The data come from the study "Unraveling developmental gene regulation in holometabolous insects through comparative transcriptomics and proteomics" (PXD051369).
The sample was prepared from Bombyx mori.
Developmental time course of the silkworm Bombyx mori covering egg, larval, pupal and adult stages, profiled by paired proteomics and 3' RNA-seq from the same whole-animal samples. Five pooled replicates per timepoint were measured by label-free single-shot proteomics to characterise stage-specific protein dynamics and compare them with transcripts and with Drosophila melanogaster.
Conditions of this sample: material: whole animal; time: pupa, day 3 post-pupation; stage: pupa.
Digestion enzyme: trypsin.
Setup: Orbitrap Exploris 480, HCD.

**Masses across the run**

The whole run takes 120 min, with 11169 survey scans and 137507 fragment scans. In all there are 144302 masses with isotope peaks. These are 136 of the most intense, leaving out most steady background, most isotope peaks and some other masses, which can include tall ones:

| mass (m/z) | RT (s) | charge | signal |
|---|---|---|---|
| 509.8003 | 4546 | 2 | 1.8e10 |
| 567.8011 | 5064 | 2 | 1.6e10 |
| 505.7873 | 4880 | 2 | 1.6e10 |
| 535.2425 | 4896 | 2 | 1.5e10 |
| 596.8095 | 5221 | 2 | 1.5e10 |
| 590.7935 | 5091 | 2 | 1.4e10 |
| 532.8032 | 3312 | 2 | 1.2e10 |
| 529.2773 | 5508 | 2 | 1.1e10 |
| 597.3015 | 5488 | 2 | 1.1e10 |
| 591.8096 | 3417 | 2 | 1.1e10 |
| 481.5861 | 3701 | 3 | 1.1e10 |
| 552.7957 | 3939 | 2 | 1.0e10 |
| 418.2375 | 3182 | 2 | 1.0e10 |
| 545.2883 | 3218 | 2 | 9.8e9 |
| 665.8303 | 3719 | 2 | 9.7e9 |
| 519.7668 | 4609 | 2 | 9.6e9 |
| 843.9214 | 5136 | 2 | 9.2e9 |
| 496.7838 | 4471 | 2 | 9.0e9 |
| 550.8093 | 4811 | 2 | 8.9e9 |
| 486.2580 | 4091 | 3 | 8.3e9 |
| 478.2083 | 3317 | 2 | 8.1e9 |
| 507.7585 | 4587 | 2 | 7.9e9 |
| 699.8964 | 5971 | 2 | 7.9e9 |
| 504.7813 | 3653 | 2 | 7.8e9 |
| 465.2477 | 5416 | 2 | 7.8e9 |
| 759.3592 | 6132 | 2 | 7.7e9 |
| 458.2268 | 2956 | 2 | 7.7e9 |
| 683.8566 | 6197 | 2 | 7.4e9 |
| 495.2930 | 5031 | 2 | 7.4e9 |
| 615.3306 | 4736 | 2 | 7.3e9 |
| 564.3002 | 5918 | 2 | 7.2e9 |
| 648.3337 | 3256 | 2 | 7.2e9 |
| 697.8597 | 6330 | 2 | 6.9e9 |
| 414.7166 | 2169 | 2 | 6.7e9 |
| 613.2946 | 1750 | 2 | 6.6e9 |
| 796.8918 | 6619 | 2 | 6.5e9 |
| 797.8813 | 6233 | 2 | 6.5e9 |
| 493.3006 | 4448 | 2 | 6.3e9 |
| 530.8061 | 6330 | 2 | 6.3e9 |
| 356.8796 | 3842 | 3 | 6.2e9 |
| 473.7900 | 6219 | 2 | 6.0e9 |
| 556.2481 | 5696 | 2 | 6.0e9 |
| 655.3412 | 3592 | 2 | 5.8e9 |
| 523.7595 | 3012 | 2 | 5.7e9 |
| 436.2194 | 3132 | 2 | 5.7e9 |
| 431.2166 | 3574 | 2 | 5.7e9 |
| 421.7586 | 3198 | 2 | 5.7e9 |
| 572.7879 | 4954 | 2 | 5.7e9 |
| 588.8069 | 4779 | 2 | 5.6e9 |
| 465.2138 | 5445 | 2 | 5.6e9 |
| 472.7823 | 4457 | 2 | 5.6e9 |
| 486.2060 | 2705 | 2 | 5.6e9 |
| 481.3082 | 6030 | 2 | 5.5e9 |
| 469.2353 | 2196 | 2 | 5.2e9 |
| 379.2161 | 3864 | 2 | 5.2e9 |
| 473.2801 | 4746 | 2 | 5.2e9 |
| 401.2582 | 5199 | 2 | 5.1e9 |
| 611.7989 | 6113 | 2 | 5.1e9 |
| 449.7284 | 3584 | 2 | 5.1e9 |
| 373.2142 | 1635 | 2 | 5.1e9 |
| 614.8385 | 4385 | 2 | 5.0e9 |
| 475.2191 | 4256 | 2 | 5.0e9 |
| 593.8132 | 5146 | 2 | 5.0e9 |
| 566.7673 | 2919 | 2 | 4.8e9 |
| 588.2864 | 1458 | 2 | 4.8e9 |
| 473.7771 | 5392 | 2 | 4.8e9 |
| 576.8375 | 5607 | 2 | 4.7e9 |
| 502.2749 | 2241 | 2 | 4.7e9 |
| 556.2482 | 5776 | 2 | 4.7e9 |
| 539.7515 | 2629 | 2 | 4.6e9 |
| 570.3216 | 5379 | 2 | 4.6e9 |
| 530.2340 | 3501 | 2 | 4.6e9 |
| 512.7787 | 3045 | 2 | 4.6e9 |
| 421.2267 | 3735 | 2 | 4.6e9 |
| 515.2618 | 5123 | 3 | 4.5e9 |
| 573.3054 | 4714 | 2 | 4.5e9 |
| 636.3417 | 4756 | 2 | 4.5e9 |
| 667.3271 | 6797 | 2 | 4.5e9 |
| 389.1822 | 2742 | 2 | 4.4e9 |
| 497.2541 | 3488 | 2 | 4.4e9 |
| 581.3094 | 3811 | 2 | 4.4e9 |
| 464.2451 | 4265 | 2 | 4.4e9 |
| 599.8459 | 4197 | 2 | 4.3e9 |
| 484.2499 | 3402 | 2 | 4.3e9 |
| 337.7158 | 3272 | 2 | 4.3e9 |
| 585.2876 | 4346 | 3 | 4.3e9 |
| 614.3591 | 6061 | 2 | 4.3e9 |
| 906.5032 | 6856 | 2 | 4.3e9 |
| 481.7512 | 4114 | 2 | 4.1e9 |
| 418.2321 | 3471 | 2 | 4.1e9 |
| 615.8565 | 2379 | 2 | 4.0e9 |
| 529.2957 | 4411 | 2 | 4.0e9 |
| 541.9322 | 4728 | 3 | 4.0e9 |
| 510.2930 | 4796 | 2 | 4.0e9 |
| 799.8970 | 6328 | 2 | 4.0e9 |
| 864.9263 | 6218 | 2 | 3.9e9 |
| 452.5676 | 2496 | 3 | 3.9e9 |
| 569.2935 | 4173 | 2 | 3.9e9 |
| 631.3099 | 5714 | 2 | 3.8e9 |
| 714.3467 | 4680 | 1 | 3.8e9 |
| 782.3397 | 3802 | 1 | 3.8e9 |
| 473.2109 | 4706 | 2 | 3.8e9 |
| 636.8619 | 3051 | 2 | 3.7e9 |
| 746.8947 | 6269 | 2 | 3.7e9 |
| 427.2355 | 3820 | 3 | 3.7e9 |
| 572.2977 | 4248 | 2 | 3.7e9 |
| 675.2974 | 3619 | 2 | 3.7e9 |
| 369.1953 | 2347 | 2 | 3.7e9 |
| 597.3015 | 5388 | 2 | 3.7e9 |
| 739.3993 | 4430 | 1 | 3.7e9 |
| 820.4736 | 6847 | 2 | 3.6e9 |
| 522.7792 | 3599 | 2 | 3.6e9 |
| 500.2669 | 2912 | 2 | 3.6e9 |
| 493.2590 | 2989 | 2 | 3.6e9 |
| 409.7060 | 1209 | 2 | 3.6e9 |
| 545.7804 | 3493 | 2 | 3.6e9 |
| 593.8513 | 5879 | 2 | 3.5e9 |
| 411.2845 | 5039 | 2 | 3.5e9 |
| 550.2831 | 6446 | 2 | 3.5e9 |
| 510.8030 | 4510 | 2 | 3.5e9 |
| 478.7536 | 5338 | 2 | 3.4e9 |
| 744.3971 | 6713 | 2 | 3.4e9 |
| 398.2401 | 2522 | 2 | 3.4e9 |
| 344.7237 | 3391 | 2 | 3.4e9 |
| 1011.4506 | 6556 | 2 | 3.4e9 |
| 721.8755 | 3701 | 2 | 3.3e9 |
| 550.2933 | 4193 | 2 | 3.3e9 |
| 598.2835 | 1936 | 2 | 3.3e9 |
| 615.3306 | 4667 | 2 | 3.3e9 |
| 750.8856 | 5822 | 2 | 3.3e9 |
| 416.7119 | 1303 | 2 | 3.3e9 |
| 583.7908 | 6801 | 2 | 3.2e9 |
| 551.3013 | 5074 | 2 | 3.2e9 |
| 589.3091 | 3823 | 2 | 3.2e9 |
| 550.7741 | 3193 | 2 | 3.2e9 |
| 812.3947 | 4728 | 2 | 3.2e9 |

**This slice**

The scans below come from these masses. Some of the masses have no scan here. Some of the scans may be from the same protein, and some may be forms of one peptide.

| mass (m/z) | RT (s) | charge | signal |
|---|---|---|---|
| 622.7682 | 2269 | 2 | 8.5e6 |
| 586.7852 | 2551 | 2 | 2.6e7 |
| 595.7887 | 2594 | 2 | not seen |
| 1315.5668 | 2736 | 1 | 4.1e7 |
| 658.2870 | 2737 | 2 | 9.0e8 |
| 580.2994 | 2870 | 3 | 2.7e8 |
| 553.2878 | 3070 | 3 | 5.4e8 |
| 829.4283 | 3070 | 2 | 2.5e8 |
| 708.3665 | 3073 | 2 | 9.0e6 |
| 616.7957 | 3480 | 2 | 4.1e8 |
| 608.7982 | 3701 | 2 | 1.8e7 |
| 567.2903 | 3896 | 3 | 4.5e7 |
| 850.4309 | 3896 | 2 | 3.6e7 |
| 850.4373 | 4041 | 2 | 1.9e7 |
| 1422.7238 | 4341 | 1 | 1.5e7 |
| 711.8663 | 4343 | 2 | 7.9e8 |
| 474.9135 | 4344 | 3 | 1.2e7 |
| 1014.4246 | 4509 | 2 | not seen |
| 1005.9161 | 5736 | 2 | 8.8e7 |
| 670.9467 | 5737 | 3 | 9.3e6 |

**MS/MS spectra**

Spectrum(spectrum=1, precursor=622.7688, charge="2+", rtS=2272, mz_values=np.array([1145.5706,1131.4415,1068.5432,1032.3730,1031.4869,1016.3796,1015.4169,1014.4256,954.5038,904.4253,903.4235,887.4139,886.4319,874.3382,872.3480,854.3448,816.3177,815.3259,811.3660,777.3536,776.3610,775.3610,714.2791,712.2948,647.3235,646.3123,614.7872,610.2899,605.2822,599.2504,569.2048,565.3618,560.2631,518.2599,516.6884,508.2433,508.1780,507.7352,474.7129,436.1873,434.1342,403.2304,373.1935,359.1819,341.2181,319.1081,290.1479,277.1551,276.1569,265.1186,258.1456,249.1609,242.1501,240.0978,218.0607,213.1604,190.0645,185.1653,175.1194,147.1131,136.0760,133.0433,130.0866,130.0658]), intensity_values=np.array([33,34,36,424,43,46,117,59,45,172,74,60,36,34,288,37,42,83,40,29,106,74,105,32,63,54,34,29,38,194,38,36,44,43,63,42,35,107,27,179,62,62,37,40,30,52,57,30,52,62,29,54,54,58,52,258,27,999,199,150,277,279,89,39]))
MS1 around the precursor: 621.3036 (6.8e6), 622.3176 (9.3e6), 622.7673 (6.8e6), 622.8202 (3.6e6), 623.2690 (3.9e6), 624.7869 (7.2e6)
Suggested sequence: LVC[+57.0215]GTDYC[+57.0215]EK 0.99
Source protein: CP8 (692636, Q6TUD0)
What each peak is: 130.0866 = y1-NH3; 133.0433 = C(cam) immonium; 136.0760 = Y immonium; 147.1131 = y1; 185.1653 = a2; 190.0645 = int C[+57.0215]G-CO; 213.1604 = b2; 218.0607 = int C[+57.0215]G; 258.1456 = y2-H2O; 276.1569 = y2; 319.1081 = int C[+57.0215]GT; 373.1935 = b3; 434.1342 = int C[+57.0215]GTD; 436.1873 = y3; 508.1780 = y8-NH3++; 516.6884 = y8++; 599.2504 = y4; 714.2791 = y5; 815.3259 = y6; 854.3448 = y7-H2O; 872.3480 = y7; 1032.3730 = y8; 1131.4415 = y9

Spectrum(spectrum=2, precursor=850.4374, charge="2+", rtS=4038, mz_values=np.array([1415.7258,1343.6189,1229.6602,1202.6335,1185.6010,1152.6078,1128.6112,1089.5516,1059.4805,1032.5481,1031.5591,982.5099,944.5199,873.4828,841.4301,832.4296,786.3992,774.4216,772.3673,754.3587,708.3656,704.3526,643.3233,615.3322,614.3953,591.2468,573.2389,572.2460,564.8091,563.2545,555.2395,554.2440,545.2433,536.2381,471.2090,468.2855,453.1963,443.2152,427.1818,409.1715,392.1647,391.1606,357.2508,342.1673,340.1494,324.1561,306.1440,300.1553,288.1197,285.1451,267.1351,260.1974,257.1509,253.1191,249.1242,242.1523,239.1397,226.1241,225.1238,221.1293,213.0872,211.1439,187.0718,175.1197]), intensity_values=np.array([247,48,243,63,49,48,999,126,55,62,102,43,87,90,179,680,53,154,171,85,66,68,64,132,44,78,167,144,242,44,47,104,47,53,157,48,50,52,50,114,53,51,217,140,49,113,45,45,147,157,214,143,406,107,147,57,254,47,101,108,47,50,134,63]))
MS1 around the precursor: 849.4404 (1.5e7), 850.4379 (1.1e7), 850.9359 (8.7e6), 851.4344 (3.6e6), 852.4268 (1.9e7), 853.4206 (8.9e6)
Suggested sequence: [+42.0106]-ELGETPSAVC[+57.0215]KEPLK 0.45 or anything else 0.55
Source protein: CP8 (692636, Q6TUD0), if the peptide is right
What each peak is: 187.0718 = int GE; 211.1439 = int PL; 257.1509 = a2; 260.1974 = y2; 267.1351 = b2-H2O; 285.1451 = b2; 288.1197 = int GET; 300.1553 = int LGE; 324.1561 = b3-H2O; 342.1673 = b3; 357.2508 = y3; 443.2152 = a4; 453.1963 = b4-H2O; 468.2855 = y4-H2O; 471.2090 = b4; 554.2440 = b5-H2O; 564.8091 = y10++; 615.3322 = y11++; 643.3233 = int PSAVC[+57.0215]K; 708.3656 = y13++; 774.4216 = y6; 841.4301 = parent-H2O++; 873.4828 = y7; 944.5199 = y8; 1031.5591 = y9; 1128.6112 = y10; 1229.6602 = y11; 1343.6189 = b12; 1415.7258 = y13

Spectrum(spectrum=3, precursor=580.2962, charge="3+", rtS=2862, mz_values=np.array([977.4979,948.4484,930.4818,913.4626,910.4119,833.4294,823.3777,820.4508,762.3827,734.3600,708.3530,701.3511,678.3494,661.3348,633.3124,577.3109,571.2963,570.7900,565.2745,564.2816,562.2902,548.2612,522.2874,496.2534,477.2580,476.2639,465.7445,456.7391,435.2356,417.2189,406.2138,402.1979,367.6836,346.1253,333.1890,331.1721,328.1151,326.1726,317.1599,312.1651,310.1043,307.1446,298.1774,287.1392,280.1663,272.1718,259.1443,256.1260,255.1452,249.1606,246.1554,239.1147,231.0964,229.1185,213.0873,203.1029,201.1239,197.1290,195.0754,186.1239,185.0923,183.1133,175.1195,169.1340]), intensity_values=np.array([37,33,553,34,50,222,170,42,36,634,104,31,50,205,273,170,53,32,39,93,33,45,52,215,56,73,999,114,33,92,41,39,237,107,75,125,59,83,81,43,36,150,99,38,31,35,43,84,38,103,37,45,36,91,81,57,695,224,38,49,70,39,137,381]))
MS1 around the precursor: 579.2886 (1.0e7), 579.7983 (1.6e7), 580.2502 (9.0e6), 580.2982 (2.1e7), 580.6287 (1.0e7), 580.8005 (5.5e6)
Suggested sequence: [+57.0215]-IYSKELGETPSAVC[+57.0215]K 0.30 or IYSK[+57.0215]ELGETPSAVC[+57.0215]K 0.10 or anything else 0.60
Positional isomers that this scan does not fully resolve.
Source protein: CP8 (692636, Q6TUD0), if the peptide is right
What each peak is, taking the likeliest candidate: 307.1446 = y2; 331.1721 = y6++; 406.2138 = y3; 564.2816 = y5; 661.3348 = y6; 678.3494 = b5; 708.3530 = b13-NH3++; 762.3827 = y7; 948.4484 = y9; 977.4979 = b8

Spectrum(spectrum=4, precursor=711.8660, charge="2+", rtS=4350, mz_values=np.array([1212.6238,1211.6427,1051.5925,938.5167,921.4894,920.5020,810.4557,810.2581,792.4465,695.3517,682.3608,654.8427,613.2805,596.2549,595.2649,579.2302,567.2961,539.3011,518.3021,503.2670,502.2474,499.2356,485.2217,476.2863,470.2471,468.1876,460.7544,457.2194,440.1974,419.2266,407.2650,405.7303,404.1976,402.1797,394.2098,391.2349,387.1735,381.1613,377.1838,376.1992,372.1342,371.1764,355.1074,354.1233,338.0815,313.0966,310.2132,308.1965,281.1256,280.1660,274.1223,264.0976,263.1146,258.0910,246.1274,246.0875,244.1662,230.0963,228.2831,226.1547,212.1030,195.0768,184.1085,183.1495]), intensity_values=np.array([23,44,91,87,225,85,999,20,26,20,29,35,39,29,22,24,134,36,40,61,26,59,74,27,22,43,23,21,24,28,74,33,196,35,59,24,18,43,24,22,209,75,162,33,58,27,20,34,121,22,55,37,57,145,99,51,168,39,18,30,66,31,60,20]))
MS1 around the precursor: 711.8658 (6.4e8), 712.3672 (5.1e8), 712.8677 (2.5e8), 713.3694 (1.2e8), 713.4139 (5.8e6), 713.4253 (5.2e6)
Suggested sequence: NPC[+57.0215]IQPPLVC[+57.0215]PK 0.99
Source protein: CP8 (692636, Q6TUD0)
What each peak is: 184.1085 = a2; 195.0768 = b2-NH3; 212.1030 = b2; 226.1547 = y2-H2O; 230.0963 = int PC[+57.0215]-CO; 244.1662 = y2; 246.1274 = int C[+57.0215]I-CO; 258.0910 = int PC[+57.0215]; 274.1223 = int C[+57.0215]I; 308.1965 = int PPL; 310.2132 = int PLV; 354.1233 = b3-H2O; 355.1074 = b3-NH3; 371.1764 = int PC[+57.0215]I; 372.1342 = b3; 387.1735 = y3-NH3; 402.1797 = int C[+57.0215]IQ; 404.1976 = y3; 405.7303 = y7++; 407.2650 = int PPLV; 468.1876 = b4-NH3; 470.2471 = int PLVC[+57.0215]; 485.2217 = b4; 499.2356 = int PC[+57.0215]IQ; 503.2670 = y4; 567.2961 = int PPLVC[+57.0215]; 595.2649 = b5-H2O; 596.2549 = b5-NH3; 613.2805 = b5; 654.8427 = y11++; 810.4557 = y7; 921.4894 = y8-NH3; 938.5167 = y8; 1051.5925 = y9; 1211.6427 = y10

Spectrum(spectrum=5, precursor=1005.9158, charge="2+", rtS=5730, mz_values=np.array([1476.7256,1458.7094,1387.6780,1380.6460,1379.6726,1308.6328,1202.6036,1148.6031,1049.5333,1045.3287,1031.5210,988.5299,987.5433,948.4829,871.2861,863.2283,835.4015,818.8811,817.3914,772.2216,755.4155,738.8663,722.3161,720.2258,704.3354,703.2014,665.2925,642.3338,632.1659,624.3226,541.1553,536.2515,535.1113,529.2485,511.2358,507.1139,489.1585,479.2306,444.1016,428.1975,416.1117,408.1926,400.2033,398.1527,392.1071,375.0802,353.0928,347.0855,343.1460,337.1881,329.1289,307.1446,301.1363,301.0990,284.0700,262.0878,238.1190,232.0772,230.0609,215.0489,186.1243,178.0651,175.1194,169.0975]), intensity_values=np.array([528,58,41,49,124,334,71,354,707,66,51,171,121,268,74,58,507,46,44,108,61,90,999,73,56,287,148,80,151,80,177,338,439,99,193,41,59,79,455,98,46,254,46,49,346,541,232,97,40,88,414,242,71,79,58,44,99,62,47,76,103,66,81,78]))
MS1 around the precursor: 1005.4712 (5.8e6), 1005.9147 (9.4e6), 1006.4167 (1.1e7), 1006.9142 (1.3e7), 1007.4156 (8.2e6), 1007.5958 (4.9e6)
Suggested sequence: C[+39.9949]AC[+57.0215]C[+57.0215]PAC[+57.0215]VTLLGEGATC[+57.0215]K 0.75 or anything else 0.25
Source protein: CP8 (692636, Q6TUD0), if the peptide is right
What each peak is: 169.0975 = int PA; 215.0489 = b2; 232.0772 = int AC[+57.0215]; 262.0878 = int TC[+57.0215]; 307.1446 = y2; 329.1289 = int C[+57.0215]PA; 347.0855 = a3; 375.0802 = b3; 392.1071 = int AC[+57.0215]C[+57.0215]; 408.1926 = y3; 428.1975 = int PAC[+57.0215]V; 479.2306 = y4; 489.1585 = int AC[+57.0215]C[+57.0215]P; 507.1139 = a4; 529.2485 = int PAC[+57.0215]VT; 535.1113 = b4; 536.2515 = y5; 632.1659 = b5; 642.3338 = int PAC[+57.0215]VTL; 665.2925 = y6; 703.2014 = b6; 722.3161 = y7; 738.8663 = y14++; 817.3914 = y8-H2O; 818.8811 = y15++; 835.4015 = y8; 863.2283 = b7; 948.4829 = y9; 1031.5210 = y10-H2O; 1049.5333 = y10; 1148.6031 = y11; 1308.6328 = y12; 1379.6726 = y13; 1458.7094 = y14-H2O; 1476.7256 = y14

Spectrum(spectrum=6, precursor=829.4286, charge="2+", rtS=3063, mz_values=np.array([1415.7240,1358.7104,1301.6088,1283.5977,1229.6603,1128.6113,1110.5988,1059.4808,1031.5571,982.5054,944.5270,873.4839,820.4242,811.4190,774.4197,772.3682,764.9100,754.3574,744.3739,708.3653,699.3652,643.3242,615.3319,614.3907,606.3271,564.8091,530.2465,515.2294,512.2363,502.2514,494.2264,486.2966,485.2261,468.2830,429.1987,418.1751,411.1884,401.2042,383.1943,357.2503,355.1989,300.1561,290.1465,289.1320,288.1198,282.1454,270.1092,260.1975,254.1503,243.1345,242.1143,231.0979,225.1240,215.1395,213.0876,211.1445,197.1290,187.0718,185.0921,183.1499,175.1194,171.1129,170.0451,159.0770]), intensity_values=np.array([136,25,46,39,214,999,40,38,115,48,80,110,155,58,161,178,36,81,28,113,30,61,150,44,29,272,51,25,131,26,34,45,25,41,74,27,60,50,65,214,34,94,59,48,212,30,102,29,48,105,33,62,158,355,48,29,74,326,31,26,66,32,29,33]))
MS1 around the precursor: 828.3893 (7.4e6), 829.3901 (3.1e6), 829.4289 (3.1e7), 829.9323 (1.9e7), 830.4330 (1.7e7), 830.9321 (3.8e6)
Suggested sequence: ELGETPSAVC[+57.0215]KEPLK 0.99
Source protein: CP8 (692636, Q6TUD0)
What each peak is: 159.0770 = int SA; 171.1129 = int LG; 183.1499 = int PL-CO; 185.0921 = int PS; 187.0718 = int GE; 211.1445 = int PL; 213.0876 = int ET-H2O; 215.1395 = a2; 225.1240 = b2-H2O; 231.0979 = int ET; 243.1345 = b2; 260.1975 = y2; 270.1092 = int GET-H2O; 282.1454 = b3-H2O; 288.1198 = int GET; 289.1320 = int C[+57.0215]K; 300.1561 = b3; 355.1989 = int KEP; 357.2503 = y3; 401.2042 = a4; 411.1884 = b4-H2O; 418.1751 = int C[+57.0215]KE; 429.1987 = b4; 468.2830 = y4-H2O; 486.2966 = y4; 502.2514 = a5; 512.2363 = b5-H2O; 515.2294 = int C[+57.0215]KEP; 530.2465 = b5; 564.8091 = y10++; 606.3271 = y11-H2O++; 614.3907 = y5; 615.3319 = y11++; 643.3242 = int PSAVC[+57.0215]K; 699.3652 = y13-H2O++; 708.3653 = y13++; 764.9100 = y14++; 774.4197 = y6; 820.4242 = parent-H2O++; 873.4839 = y7; 944.5270 = y8; 1031.5571 = y9; 1110.5988 = y10-H2O; 1128.6113 = y10; 1229.6603 = y11; 1283.5977 = b12-H2O; 1301.6088 = b12; 1358.7104 = y12; 1415.7240 = y13

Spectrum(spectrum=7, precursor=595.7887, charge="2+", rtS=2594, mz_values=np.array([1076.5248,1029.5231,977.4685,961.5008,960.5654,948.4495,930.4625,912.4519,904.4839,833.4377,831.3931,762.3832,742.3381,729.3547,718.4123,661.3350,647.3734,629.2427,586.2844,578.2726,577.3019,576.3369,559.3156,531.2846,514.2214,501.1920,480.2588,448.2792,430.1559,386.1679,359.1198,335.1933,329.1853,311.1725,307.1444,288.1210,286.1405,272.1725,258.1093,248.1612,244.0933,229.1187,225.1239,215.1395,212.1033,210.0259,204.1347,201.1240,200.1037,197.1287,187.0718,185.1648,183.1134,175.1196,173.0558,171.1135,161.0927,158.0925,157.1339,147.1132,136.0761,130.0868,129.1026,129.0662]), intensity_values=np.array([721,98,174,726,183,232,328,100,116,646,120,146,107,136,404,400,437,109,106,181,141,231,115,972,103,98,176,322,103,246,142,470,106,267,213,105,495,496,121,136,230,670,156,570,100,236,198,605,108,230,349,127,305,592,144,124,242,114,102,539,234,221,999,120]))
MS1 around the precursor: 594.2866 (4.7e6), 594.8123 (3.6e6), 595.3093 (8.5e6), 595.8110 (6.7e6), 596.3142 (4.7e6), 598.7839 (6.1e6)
Against scan 6, this peptide measures about 467.28 Da lighter. Shifted by that mass: scan 6's y5 to 147.1132 (y1 here), y6 to 307.1444 (y2 here), y10 to 661.3350 (y6 here), y11 to 762.3832 (y7 here), y13 to 948.4495 (y9 here).
Suggested sequence: ELGETPSAVC[+57.0215]K 0.90
Source protein: CP8 (692636, Q6TUD0)
What each peak is: 129.1026 = y1-H2O; 130.0868 = y1-NH3; 147.1132 = y1; 215.1395 = a2; 225.1239 = b2-H2O; 307.1444 = y2; 661.3350 = y6; 762.3832 = y7; 948.4495 = y9
Probably mixed in: IDGADAAQISTK, 2+, precursor 595.31. Ions: 229.1187 = b2; 248.1612 = y2; 286.1405 = b3; 335.1933 = y3; 448.2792 = y4; 576.3369 = y5; 647.3734 = y6; 718.4123 = y7; 742.3381 = b8; 833.4377 = y8; 961.5008 = y10; 1076.5248 = y11

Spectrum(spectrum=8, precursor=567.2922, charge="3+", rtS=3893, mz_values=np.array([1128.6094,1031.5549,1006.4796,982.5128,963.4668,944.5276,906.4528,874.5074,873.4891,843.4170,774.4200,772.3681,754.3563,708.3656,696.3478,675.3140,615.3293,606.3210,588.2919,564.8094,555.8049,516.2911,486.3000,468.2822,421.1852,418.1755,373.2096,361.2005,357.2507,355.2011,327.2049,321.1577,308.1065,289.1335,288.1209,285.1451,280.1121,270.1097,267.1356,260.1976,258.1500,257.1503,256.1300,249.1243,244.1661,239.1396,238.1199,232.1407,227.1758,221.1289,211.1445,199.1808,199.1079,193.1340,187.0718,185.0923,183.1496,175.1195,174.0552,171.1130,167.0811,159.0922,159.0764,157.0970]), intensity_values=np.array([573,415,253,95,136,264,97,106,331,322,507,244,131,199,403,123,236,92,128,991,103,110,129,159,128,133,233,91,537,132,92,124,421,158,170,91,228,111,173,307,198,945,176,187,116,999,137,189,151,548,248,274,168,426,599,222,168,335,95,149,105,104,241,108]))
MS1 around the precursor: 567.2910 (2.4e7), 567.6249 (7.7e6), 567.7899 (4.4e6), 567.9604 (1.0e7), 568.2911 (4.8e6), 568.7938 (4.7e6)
Against scan 6, the neutral mass is about 42.01 Da heavier. The peaks in common include scan 6's y6, y7, y8, y9, y10, y10++, y11++ and y13++. Shifted by that mass: scan 6's b2 to 285.1451.
Suggested sequence: [+42.0106]-ELGETPSAVC[+57.0215]KEPLK 0.75 or anything else 0.25
Source protein: CP8 (692636, Q6TUD0), if the peptide is right
What each peak is: 238.1199 = int PSA-H2O; 256.1300 = int PSA; 257.1503 = a2; 260.1976 = y2; 267.1356 = b2-H2O; 270.1097 = int GET-H2O; 285.1451 = b2; 288.1209 = int GET; 355.2011 = int KEP; 357.2507 = y3; 418.1755 = int C[+57.0215]KE; 468.2822 = y4-H2O; 555.8049 = y10-H2O++; 564.8094 = y10++; 615.3293 = y11++; 708.3656 = y13++; 774.4200 = y6; 873.4891 = y7; 944.5276 = y8; 1031.5549 = y9; 1128.6094 = y10

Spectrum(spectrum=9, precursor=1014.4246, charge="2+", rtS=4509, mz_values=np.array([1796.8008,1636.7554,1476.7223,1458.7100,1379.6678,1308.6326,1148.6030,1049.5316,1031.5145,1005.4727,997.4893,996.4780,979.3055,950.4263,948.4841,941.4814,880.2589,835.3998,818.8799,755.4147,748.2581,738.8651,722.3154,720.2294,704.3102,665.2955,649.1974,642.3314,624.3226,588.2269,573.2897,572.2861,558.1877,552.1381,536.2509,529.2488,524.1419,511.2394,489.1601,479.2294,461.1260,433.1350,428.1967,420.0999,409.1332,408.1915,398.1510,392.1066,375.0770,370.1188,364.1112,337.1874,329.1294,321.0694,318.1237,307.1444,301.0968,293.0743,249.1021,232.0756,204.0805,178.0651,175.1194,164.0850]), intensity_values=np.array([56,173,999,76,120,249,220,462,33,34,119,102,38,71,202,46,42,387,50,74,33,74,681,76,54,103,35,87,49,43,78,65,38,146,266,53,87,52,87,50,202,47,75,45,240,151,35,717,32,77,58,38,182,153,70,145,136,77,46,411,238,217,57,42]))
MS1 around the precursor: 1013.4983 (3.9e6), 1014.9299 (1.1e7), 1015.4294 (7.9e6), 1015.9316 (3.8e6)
Suggested sequence: C[+57.0215]AC[+57.0215]C[+57.0215]PAC[+57.0215]VTLLGEGATC[+57.0215]K 0.99
Source protein: CP8 (692636, Q6TUD0)
What each peak is: 204.0805 = a2; 232.0756 = b2; 293.0743 = int C[+57.0215]C[+57.0215]-CO; 307.1444 = y2; 321.0694 = int C[+57.0215]C[+57.0215]; 329.1294 = int C[+57.0215]PA; 364.1112 = a3; 392.1066 = b3; 408.1915 = y3; 428.1967 = int PAC[+57.0215]V; 479.2294 = y4; 489.1601 = int AC[+57.0215]C[+57.0215]P; 524.1419 = a4; 529.2488 = int PAC[+57.0215]VT; 536.2509 = y5; 552.1381 = b4; 642.3314 = int PAC[+57.0215]VTL; 649.1974 = b5; 665.2955 = y6; 704.3102 = y7-H2O; 720.2294 = b6; 722.3154 = y7; 738.8651 = y14++; 818.8799 = y15++; 835.3998 = y8; 880.2589 = b7; 948.4841 = y9; 1031.5145 = y10-H2O; 1049.5316 = y10; 1148.6030 = y11; 1308.6326 = y12; 1379.6678 = y13; 1458.7100 = y14-H2O; 1476.7223 = y14; 1636.7554 = y15

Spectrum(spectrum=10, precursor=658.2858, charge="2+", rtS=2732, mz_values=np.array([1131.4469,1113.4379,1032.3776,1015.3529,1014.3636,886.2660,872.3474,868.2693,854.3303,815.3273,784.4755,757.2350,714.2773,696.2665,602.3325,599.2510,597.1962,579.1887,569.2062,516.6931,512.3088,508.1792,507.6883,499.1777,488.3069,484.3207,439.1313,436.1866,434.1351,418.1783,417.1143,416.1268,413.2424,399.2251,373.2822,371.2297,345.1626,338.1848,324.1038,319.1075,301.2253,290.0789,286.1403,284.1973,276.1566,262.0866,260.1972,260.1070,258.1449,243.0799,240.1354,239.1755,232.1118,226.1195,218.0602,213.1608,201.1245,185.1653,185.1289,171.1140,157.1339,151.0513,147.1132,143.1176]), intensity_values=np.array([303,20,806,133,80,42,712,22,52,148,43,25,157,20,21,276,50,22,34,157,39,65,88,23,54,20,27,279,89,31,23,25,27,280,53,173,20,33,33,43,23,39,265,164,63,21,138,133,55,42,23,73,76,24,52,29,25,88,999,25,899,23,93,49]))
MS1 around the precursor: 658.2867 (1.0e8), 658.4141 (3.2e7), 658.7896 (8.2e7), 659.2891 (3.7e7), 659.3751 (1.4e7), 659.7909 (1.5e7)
Compared with scan 1, this peptide measures about 71.03 Da heavier. Recurring here: that scan's y3, y4, y5, y6, y7, y8, y8++ and y9. Shifted by that mass: that scan's b2 to 284.1973 (b3 here).
Suggested sequence: ALVC[+57.0215]GTDYC[+57.0215]EK 0.99
Source protein: CP8 (692636, Q6TUD0)
What each peak is: 147.1132 = y1; 157.1339 = a2; 185.1289 = b2; 185.1653 = int LV-CO; 213.1608 = int LV; 218.0602 = int C[+57.0215]G; 232.1118 = int VC[+57.0215]-CO; 258.1449 = y2-H2O; 260.1070 = int VC[+57.0215]; 262.0866 = int C[+57.0215]E-CO; 276.1566 = y2; 284.1973 = b3; 290.0789 = int C[+57.0215]E; 319.1075 = int C[+57.0215]GT; 324.1038 = int YC[+57.0215]; 418.1783 = y3-H2O; 434.1351 = int C[+57.0215]GTD; 436.1866 = y3; 439.1313 = int DYC[+57.0215]; 507.6883 = y8-H2O++; 508.1792 = y8-NH3++; 516.6931 = y8++; 599.2510 = y4; 696.2665 = y5-H2O; 714.2773 = y5; 815.3273 = y6; 854.3303 = y7-H2O; 872.3474 = y7; 1014.3636 = y8-H2O; 1015.3529 = y8-NH3; 1032.3776 = y8; 1113.4379 = y9-H2O; 1131.4469 = y9

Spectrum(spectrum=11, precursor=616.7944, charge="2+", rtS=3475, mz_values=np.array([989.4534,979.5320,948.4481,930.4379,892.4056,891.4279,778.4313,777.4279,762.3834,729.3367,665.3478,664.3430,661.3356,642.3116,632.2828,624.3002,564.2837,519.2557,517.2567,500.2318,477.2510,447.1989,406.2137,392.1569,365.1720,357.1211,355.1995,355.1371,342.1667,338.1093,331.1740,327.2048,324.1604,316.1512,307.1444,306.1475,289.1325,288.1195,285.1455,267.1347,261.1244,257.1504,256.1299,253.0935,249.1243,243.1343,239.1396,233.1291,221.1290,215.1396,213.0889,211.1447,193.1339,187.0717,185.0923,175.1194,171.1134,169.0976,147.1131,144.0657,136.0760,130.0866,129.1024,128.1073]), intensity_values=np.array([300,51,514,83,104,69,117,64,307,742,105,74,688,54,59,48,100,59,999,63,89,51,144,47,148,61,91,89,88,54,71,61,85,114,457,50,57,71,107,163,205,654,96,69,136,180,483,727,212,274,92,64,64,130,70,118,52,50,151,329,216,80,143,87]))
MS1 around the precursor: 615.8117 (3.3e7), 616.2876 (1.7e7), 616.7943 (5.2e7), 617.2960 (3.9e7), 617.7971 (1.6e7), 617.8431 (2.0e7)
Suggested sequence: [+42.0106]-ELGETPSAVC[+57.0215]K 0.50 or anything else 0.50
Source protein: CP8 (692636, Q6TUD0), if the peptide is right
What each peak is: 129.1024 = y1-H2O; 130.0866 = y1-NH3; 144.0657 = a1; 147.1131 = y1; 256.1299 = int PSA; 257.1504 = a2; 267.1347 = b2-H2O; 285.1455 = b2; 288.1195 = int GET; 289.1325 = y2-H2O; 307.1444 = y2; 324.1604 = b3-H2O; 331.1740 = y6++; 342.1667 = b3; 355.1995 = int PSAV; 406.2137 = y3; 477.2510 = y4; 564.2837 = y5; 661.3356 = y6; 762.3834 = y7; 891.4279 = y8; 930.4379 = y9-H2O; 948.4481 = y9

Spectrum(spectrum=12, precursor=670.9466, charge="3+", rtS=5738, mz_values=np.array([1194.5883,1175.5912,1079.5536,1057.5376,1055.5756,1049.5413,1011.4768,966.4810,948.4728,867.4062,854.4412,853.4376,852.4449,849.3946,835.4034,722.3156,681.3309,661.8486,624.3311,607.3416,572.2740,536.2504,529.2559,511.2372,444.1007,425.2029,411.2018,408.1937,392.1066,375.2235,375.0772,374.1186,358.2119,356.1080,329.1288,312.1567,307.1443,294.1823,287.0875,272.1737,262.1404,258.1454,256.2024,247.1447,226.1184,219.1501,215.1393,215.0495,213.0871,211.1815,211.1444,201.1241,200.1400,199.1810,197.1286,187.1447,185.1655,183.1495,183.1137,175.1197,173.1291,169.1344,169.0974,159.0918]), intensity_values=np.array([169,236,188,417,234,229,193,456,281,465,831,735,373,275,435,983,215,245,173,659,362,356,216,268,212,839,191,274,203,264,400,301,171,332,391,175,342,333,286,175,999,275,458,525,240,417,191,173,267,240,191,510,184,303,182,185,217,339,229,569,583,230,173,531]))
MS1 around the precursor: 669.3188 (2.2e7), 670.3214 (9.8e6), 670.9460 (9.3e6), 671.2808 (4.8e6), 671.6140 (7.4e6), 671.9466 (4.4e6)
Compared with scan 9, the neutral mass is about 17.02 Da lighter. The peaks in common include that scan's y2, y3, y5, y7, y8, y9 and y10.
Suggested sequence: C[+39.9949]AC[+57.0215]C[+57.0215]PAC[+57.0215]VTLLGEGATC[+57.0215]K 0.75 or anything else 0.25
Source protein: CP8 (692636, Q6TUD0), if the peptide is right
What each peak is: 215.0495 = b2; 307.1443 = y2; 375.0772 = b3; 408.1937 = y3; 536.2504 = y5; 681.3309 = y13-H2O++; 722.3156 = y7; 835.4034 = y8; 948.4728 = y9; 1049.5413 = y10

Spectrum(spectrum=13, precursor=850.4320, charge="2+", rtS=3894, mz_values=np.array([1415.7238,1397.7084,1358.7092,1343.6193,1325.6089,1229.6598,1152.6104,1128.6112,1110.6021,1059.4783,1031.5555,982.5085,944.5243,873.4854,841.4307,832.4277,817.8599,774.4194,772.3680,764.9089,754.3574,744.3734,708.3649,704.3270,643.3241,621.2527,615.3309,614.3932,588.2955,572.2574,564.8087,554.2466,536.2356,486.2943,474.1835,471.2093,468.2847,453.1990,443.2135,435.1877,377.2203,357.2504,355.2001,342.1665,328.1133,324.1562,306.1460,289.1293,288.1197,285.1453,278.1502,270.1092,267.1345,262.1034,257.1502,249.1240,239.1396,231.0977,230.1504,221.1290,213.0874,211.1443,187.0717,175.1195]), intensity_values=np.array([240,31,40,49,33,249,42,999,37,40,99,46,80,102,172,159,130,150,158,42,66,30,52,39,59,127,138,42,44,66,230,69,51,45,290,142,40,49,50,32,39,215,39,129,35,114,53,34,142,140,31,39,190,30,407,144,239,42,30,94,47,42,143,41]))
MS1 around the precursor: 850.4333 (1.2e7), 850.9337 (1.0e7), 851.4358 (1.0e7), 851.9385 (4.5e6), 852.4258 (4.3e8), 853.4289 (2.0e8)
Against scan 6, the neutral mass is about 42.01 Da heavier. Shared peaks include scan 6's y10, y10++, y11, y11++, y12, y13, y13++ and y14++. Moved by the same mass: that scan's b2 to 285.1453, b3 to 342.1665, b4 to 471.2093, b5 to 572.2574, b12 to 1343.6193.
Suggested sequence: [+42.0106]-ELGETPSAVC[+57.0215]KEPLK 0.60 or anything else 0.40
Source protein: CP8 (692636, Q6TUD0), if the peptide is right
What each peak is: 187.0717 = int GE; 211.1443 = int PL; 213.0874 = int ET-H2O; 231.0977 = int ET; 257.1502 = a2; 267.1345 = b2-H2O; 270.1092 = int GET-H2O; 285.1453 = b2; 288.1197 = int GET; 324.1562 = b3-H2O; 342.1665 = b3; 355.2001 = int KEP; 357.2504 = y3; 443.2135 = a4; 453.1990 = b4-H2O; 468.2847 = y4-H2O; 471.2093 = b4; 486.2943 = y4; 554.2466 = b5-H2O; 564.8087 = y10++; 572.2574 = b5; 614.3932 = y5; 615.3309 = y11++; 643.3241 = int PSAVC[+57.0215]K; 708.3649 = y13++; 764.9089 = y14++; 774.4194 = y6; 841.4307 = parent-H2O++; 873.4854 = y7; 944.5243 = y8; 1031.5555 = y9; 1110.6021 = y10-H2O; 1128.6112 = y10; 1229.6598 = y11; 1325.6089 = b12-H2O; 1343.6193 = b12; 1358.7092 = y12; 1397.7084 = y13-H2O; 1415.7238 = y13

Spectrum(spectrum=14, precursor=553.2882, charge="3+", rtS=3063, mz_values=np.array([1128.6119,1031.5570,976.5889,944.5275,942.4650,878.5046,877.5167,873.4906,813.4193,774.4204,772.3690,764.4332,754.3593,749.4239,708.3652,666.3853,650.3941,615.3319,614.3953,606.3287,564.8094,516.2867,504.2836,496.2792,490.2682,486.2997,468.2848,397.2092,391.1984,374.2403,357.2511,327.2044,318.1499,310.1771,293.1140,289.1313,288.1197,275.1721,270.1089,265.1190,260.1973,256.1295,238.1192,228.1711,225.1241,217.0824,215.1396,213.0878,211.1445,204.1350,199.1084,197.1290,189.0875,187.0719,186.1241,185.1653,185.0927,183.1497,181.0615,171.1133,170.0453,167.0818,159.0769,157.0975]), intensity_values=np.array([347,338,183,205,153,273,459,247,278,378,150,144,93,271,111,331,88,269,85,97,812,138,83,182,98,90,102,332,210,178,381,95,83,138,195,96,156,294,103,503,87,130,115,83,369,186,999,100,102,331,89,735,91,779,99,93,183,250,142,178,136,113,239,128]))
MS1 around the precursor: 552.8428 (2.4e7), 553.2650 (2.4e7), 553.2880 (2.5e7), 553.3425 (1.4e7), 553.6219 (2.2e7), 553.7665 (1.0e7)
Same neutral mass as scan 6, in a different charge state and at about the same time. Shared peaks include that scan's y6, y7, y8, y9, y10, y10++, y11++ and y13++.
Suggested sequence: ELGETPSAVC[+57.0215]KEPLK 0.99
Source protein: CP8 (692636, Q6TUD0)
What each peak is: 215.1396 = a2; 225.1241 = b2-H2O; 238.1192 = int PSA-H2O; 256.1295 = int PSA; 260.1973 = y2; 270.1089 = int GET-H2O; 288.1197 = int GET; 357.2511 = y3; 468.2848 = y4-H2O; 486.2997 = y4; 516.2867 = y9++; 564.8094 = y10++; 606.3287 = y11-H2O++; 614.3953 = y5; 615.3319 = y11++; 708.3652 = y13++; 774.4204 = y6; 873.4906 = y7; 944.5275 = y8; 1031.5570 = y9; 1128.6119 = y10
Probably mixed in: KVLNYIVAGK, 2+, precursor 552.84. Ions: 204.1350 = y2; 228.1711 = b2; 275.1721 = y3; 374.2403 = y4; 650.3941 = y6; 764.4332 = y7; 877.5167 = y8; 976.5889 = y9

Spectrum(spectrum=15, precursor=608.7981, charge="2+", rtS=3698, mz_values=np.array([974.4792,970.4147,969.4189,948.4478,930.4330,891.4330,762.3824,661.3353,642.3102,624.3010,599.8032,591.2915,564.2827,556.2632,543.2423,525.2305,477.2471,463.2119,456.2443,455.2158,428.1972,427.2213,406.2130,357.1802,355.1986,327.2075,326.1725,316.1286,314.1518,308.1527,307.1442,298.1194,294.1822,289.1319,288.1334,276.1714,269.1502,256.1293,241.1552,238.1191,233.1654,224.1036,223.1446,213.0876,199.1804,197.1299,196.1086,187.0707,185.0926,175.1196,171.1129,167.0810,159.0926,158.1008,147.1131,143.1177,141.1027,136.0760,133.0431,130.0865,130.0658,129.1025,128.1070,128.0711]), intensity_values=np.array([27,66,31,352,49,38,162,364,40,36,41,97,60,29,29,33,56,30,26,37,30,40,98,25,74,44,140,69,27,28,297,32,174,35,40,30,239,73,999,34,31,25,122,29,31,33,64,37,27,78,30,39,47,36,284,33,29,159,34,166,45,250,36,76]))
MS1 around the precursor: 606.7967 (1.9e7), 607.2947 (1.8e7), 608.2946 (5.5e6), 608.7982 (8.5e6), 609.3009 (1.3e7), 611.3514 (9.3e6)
Relative to scan 7, this peptide measures about 26.02 Da heavier. The peaks in common include scan 7's y1, y2, y6, y7 and y9.
Suggested sequence: [+26.0157]-ELGETPSAVC[+57.0215]K 0.90
Source protein: CP8 (692636, Q6TUD0)
What each peak is: 128.0711 = a1; 129.1025 = y1-H2O; 130.0865 = y1-NH3; 133.0431 = C(cam) immonium; 143.1177 = int LG-CO; 147.1131 = y1; 167.0810 = int PS-H2O; 171.1129 = int LG; 185.0926 = int PS; 187.0707 = int GE; 238.1191 = int PSA-H2O; 241.1552 = a2; 256.1293 = int PSA; 269.1502 = b2; 289.1319 = y2-H2O; 307.1442 = y2; 326.1725 = b3; 355.1986 = int PSAV; 357.1802 = int TPSA; 406.2130 = y3; 427.2213 = a4; 455.2158 = b4; 477.2471 = y4; 556.2632 = b5; 564.2827 = y5; 661.3353 = y6; 762.3824 = y7; 891.4330 = y8; 930.4330 = y9-H2O; 948.4478 = y9

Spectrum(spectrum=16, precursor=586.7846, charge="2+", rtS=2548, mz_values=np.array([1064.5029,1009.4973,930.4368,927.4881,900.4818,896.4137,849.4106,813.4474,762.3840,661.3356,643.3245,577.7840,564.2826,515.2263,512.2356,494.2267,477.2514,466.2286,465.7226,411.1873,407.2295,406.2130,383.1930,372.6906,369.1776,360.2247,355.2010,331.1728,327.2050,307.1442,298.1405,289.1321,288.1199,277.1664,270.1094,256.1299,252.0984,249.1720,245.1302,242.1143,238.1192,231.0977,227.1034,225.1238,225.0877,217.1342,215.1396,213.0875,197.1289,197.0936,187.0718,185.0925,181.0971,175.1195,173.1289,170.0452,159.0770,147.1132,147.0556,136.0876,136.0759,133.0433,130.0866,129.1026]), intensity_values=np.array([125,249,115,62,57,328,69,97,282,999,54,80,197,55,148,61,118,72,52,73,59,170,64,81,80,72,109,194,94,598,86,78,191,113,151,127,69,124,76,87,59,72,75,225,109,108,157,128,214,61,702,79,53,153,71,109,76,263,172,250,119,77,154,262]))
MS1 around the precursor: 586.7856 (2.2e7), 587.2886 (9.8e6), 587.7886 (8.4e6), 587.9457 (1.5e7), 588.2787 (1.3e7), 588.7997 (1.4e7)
Relative to scan 7, the neutral mass is about 18.01 Da lighter. Recurring here: that scan's y1, y2, y6 and y7. Shifted by that mass: that scan's y9 to 930.4368.
Suggested sequence: ELGE[-18.0106]TPSAVC[+57.0215]K 0.75 or ELGET[-18.0106]PSAVC[+57.0215]K 0.10 or anything else 0.15
Positional isomers that this scan does not fully resolve.
Source protein: CP8 (692636, Q6TUD0)
What each peak is, taking the likeliest candidate: 129.1026 = y1-H2O; 130.0866 = y1-NH3; 133.0433 = C(cam) immonium; 147.1132 = y1; 159.0770 = int SA; 185.0925 = int PS; 213.0875 = int E[-18.0106]T; 215.1396 = a2; 225.1238 = b2-H2O; 238.1192 = int PSA-H2O; 252.0984 = int GE[-18.0106]T-H2O; 256.1299 = int PSA; 270.1094 = int GE[-18.0106]T; 289.1321 = y2-H2O; 307.1442 = y2; 331.1728 = y6++; 355.2010 = int PSAV; 372.6906 = y7-H2O++; 383.1930 = a4; 406.2130 = y3; 411.1873 = b4; 465.7226 = y9++; 477.2514 = y4; 494.2267 = b5-H2O; 512.2356 = b5; 515.2263 = int PSAVC[+57.0215]; 564.2826 = y5; 577.7840 = parent-H2O++; 643.3245 = y6-H2O; 661.3356 = y6; 762.3840 = y7; 930.4368 = y9

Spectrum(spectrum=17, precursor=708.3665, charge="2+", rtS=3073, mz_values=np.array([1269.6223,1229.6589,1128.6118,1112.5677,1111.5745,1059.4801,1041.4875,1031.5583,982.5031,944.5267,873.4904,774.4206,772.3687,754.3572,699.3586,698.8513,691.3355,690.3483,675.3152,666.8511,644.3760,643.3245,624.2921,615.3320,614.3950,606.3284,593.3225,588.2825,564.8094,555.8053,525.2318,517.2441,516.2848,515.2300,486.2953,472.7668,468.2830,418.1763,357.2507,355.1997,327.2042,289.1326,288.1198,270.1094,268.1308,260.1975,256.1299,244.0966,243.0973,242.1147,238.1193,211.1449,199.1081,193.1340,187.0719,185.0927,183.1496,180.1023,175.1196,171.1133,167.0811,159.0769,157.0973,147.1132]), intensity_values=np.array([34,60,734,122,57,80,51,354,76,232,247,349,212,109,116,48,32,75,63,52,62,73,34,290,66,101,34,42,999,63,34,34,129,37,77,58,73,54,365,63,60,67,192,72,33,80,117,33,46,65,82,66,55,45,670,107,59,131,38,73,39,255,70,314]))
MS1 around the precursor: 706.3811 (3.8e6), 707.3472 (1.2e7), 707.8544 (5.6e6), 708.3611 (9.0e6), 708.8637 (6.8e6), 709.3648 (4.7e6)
Relative to scan 6, this peptide measures about 242.12 Da lighter. Recurring here: scan 6's y6, y7, y8, y9, y10, y10++, y11 and y11++. Shifted by that mass: scan 6's b4 to 187.0719 (b2 here), b5 to 288.1198 (b3 here), b12 to 1059.4801 (b10 here).
Suggested sequence: GETPSAVC[+57.0215]KEPLK 0.99
Source protein: CP8 (692636, Q6TUD0)
What each peak is: 147.1132 = y1; 157.0973 = int PS-CO; 159.0769 = a2; 167.0811 = int PS-H2O; 171.1133 = int AV; 183.1496 = int PL-CO; 185.0927 = int PS; 187.0719 = b2; 199.1081 = int TP; 211.1449 = int PL; 238.1193 = int PSA-H2O; 256.1299 = int PSA; 260.1975 = y2; 270.1094 = b3-H2O; 288.1198 = b3; 289.1326 = int C[+57.0215]K; 355.1997 = int KEP; 357.2507 = y3; 418.1763 = int C[+57.0215]KE; 468.2830 = y4-H2O; 472.7668 = y8++; 486.2953 = y4; 515.2300 = int C[+57.0215]KEP; 516.2848 = y9++; 517.2441 = int VC[+57.0215]KE; 525.2318 = b6-H2O; 555.8053 = y10-H2O++; 564.8094 = y10++; 606.3284 = y11-H2O++; 614.3950 = y5; 615.3320 = y11++; 643.3245 = int PSAVC[+57.0215]K; 699.3586 = parent-H2O++; 774.4206 = y6; 873.4904 = y7; 944.5267 = y8; 1031.5583 = y9; 1059.4801 = b10; 1128.6118 = y10; 1229.6589 = y11; 1269.6223 = b12

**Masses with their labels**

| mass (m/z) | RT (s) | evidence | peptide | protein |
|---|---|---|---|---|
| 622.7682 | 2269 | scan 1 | LVC[+57.0215]GTDYC[+57.0215]EK | CP8 (Q6TUD0) |
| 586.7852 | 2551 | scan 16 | ELGE[-18.0106]TPSAVC[+57.0215]K (site uncertain) | CP8 (Q6TUD0) |
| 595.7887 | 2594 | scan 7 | ELGETPSAVC[+57.0215]K | CP8 (Q6TUD0) |
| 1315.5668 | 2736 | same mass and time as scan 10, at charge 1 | ALVC[+57.0215]GTDYC[+57.0215]EK | CP8 (Q6TUD0) |
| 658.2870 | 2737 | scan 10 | ALVC[+57.0215]GTDYC[+57.0215]EK | CP8 (Q6TUD0) |
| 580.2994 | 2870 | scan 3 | [+57.0215]-IYSKELGETPSAVC[+57.0215]K (only a guess) | CP8 (Q6TUD0), if the peptide is right |
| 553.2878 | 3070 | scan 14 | ELGETPSAVC[+57.0215]KEPLK | CP8 (Q6TUD0) |
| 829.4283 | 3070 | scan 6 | ELGETPSAVC[+57.0215]KEPLK | CP8 (Q6TUD0) |
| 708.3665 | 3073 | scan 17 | GETPSAVC[+57.0215]KEPLK | CP8 (Q6TUD0) |
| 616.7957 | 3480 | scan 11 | [+42.0106]-ELGETPSAVC[+57.0215]K (only a guess) | CP8 (Q6TUD0), if the peptide is right |
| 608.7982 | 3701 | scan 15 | [+26.0157]-ELGETPSAVC[+57.0215]K | CP8 (Q6TUD0) |
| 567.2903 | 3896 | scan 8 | [+42.0106]-ELGETPSAVC[+57.0215]KEPLK (uncertain) | CP8 (Q6TUD0), if the peptide is right |
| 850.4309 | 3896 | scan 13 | [+42.0106]-ELGETPSAVC[+57.0215]KEPLK (uncertain) | CP8 (Q6TUD0), if the peptide is right |
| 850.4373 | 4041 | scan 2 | [+42.0106]-ELGETPSAVC[+57.0215]KEPLK (only a guess) | CP8 (Q6TUD0), if the peptide is right |
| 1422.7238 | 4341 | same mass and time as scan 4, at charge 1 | NPC[+57.0215]IQPPLVC[+57.0215]PK | CP8 (Q6TUD0) |
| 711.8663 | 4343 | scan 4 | NPC[+57.0215]IQPPLVC[+57.0215]PK | CP8 (Q6TUD0) |
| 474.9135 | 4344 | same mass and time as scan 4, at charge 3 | NPC[+57.0215]IQPPLVC[+57.0215]PK | CP8 (Q6TUD0) |
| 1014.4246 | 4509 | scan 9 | C[+57.0215]AC[+57.0215]C[+57.0215]PAC[+57.0215]VTLLGEGATC[+57.0215]K | CP8 (Q6TUD0) |
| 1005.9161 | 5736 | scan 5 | C[+39.9949]AC[+57.0215]C[+57.0215]PAC[+57.0215]VTLLGEGATC[+57.0215]K (uncertain) | CP8 (Q6TUD0), if the peptide is right |
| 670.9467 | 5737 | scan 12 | C[+39.9949]AC[+57.0215]C[+57.0215]PAC[+57.0215]VTLLGEGATC[+57.0215]K (uncertain) | CP8 (Q6TUD0), if the peptide is right |

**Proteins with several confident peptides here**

- Scans 1, 4, 6, 7, 9, 10, 14, 15, 16 and 17: 7 peptides of CP8 (692636, Q6TUD0). These scans cover residues 9-31, 43-60 and 65-79 of its 89 residues. Scans 2, 3, 5, 8, 11, 12 and 13 may belong here too.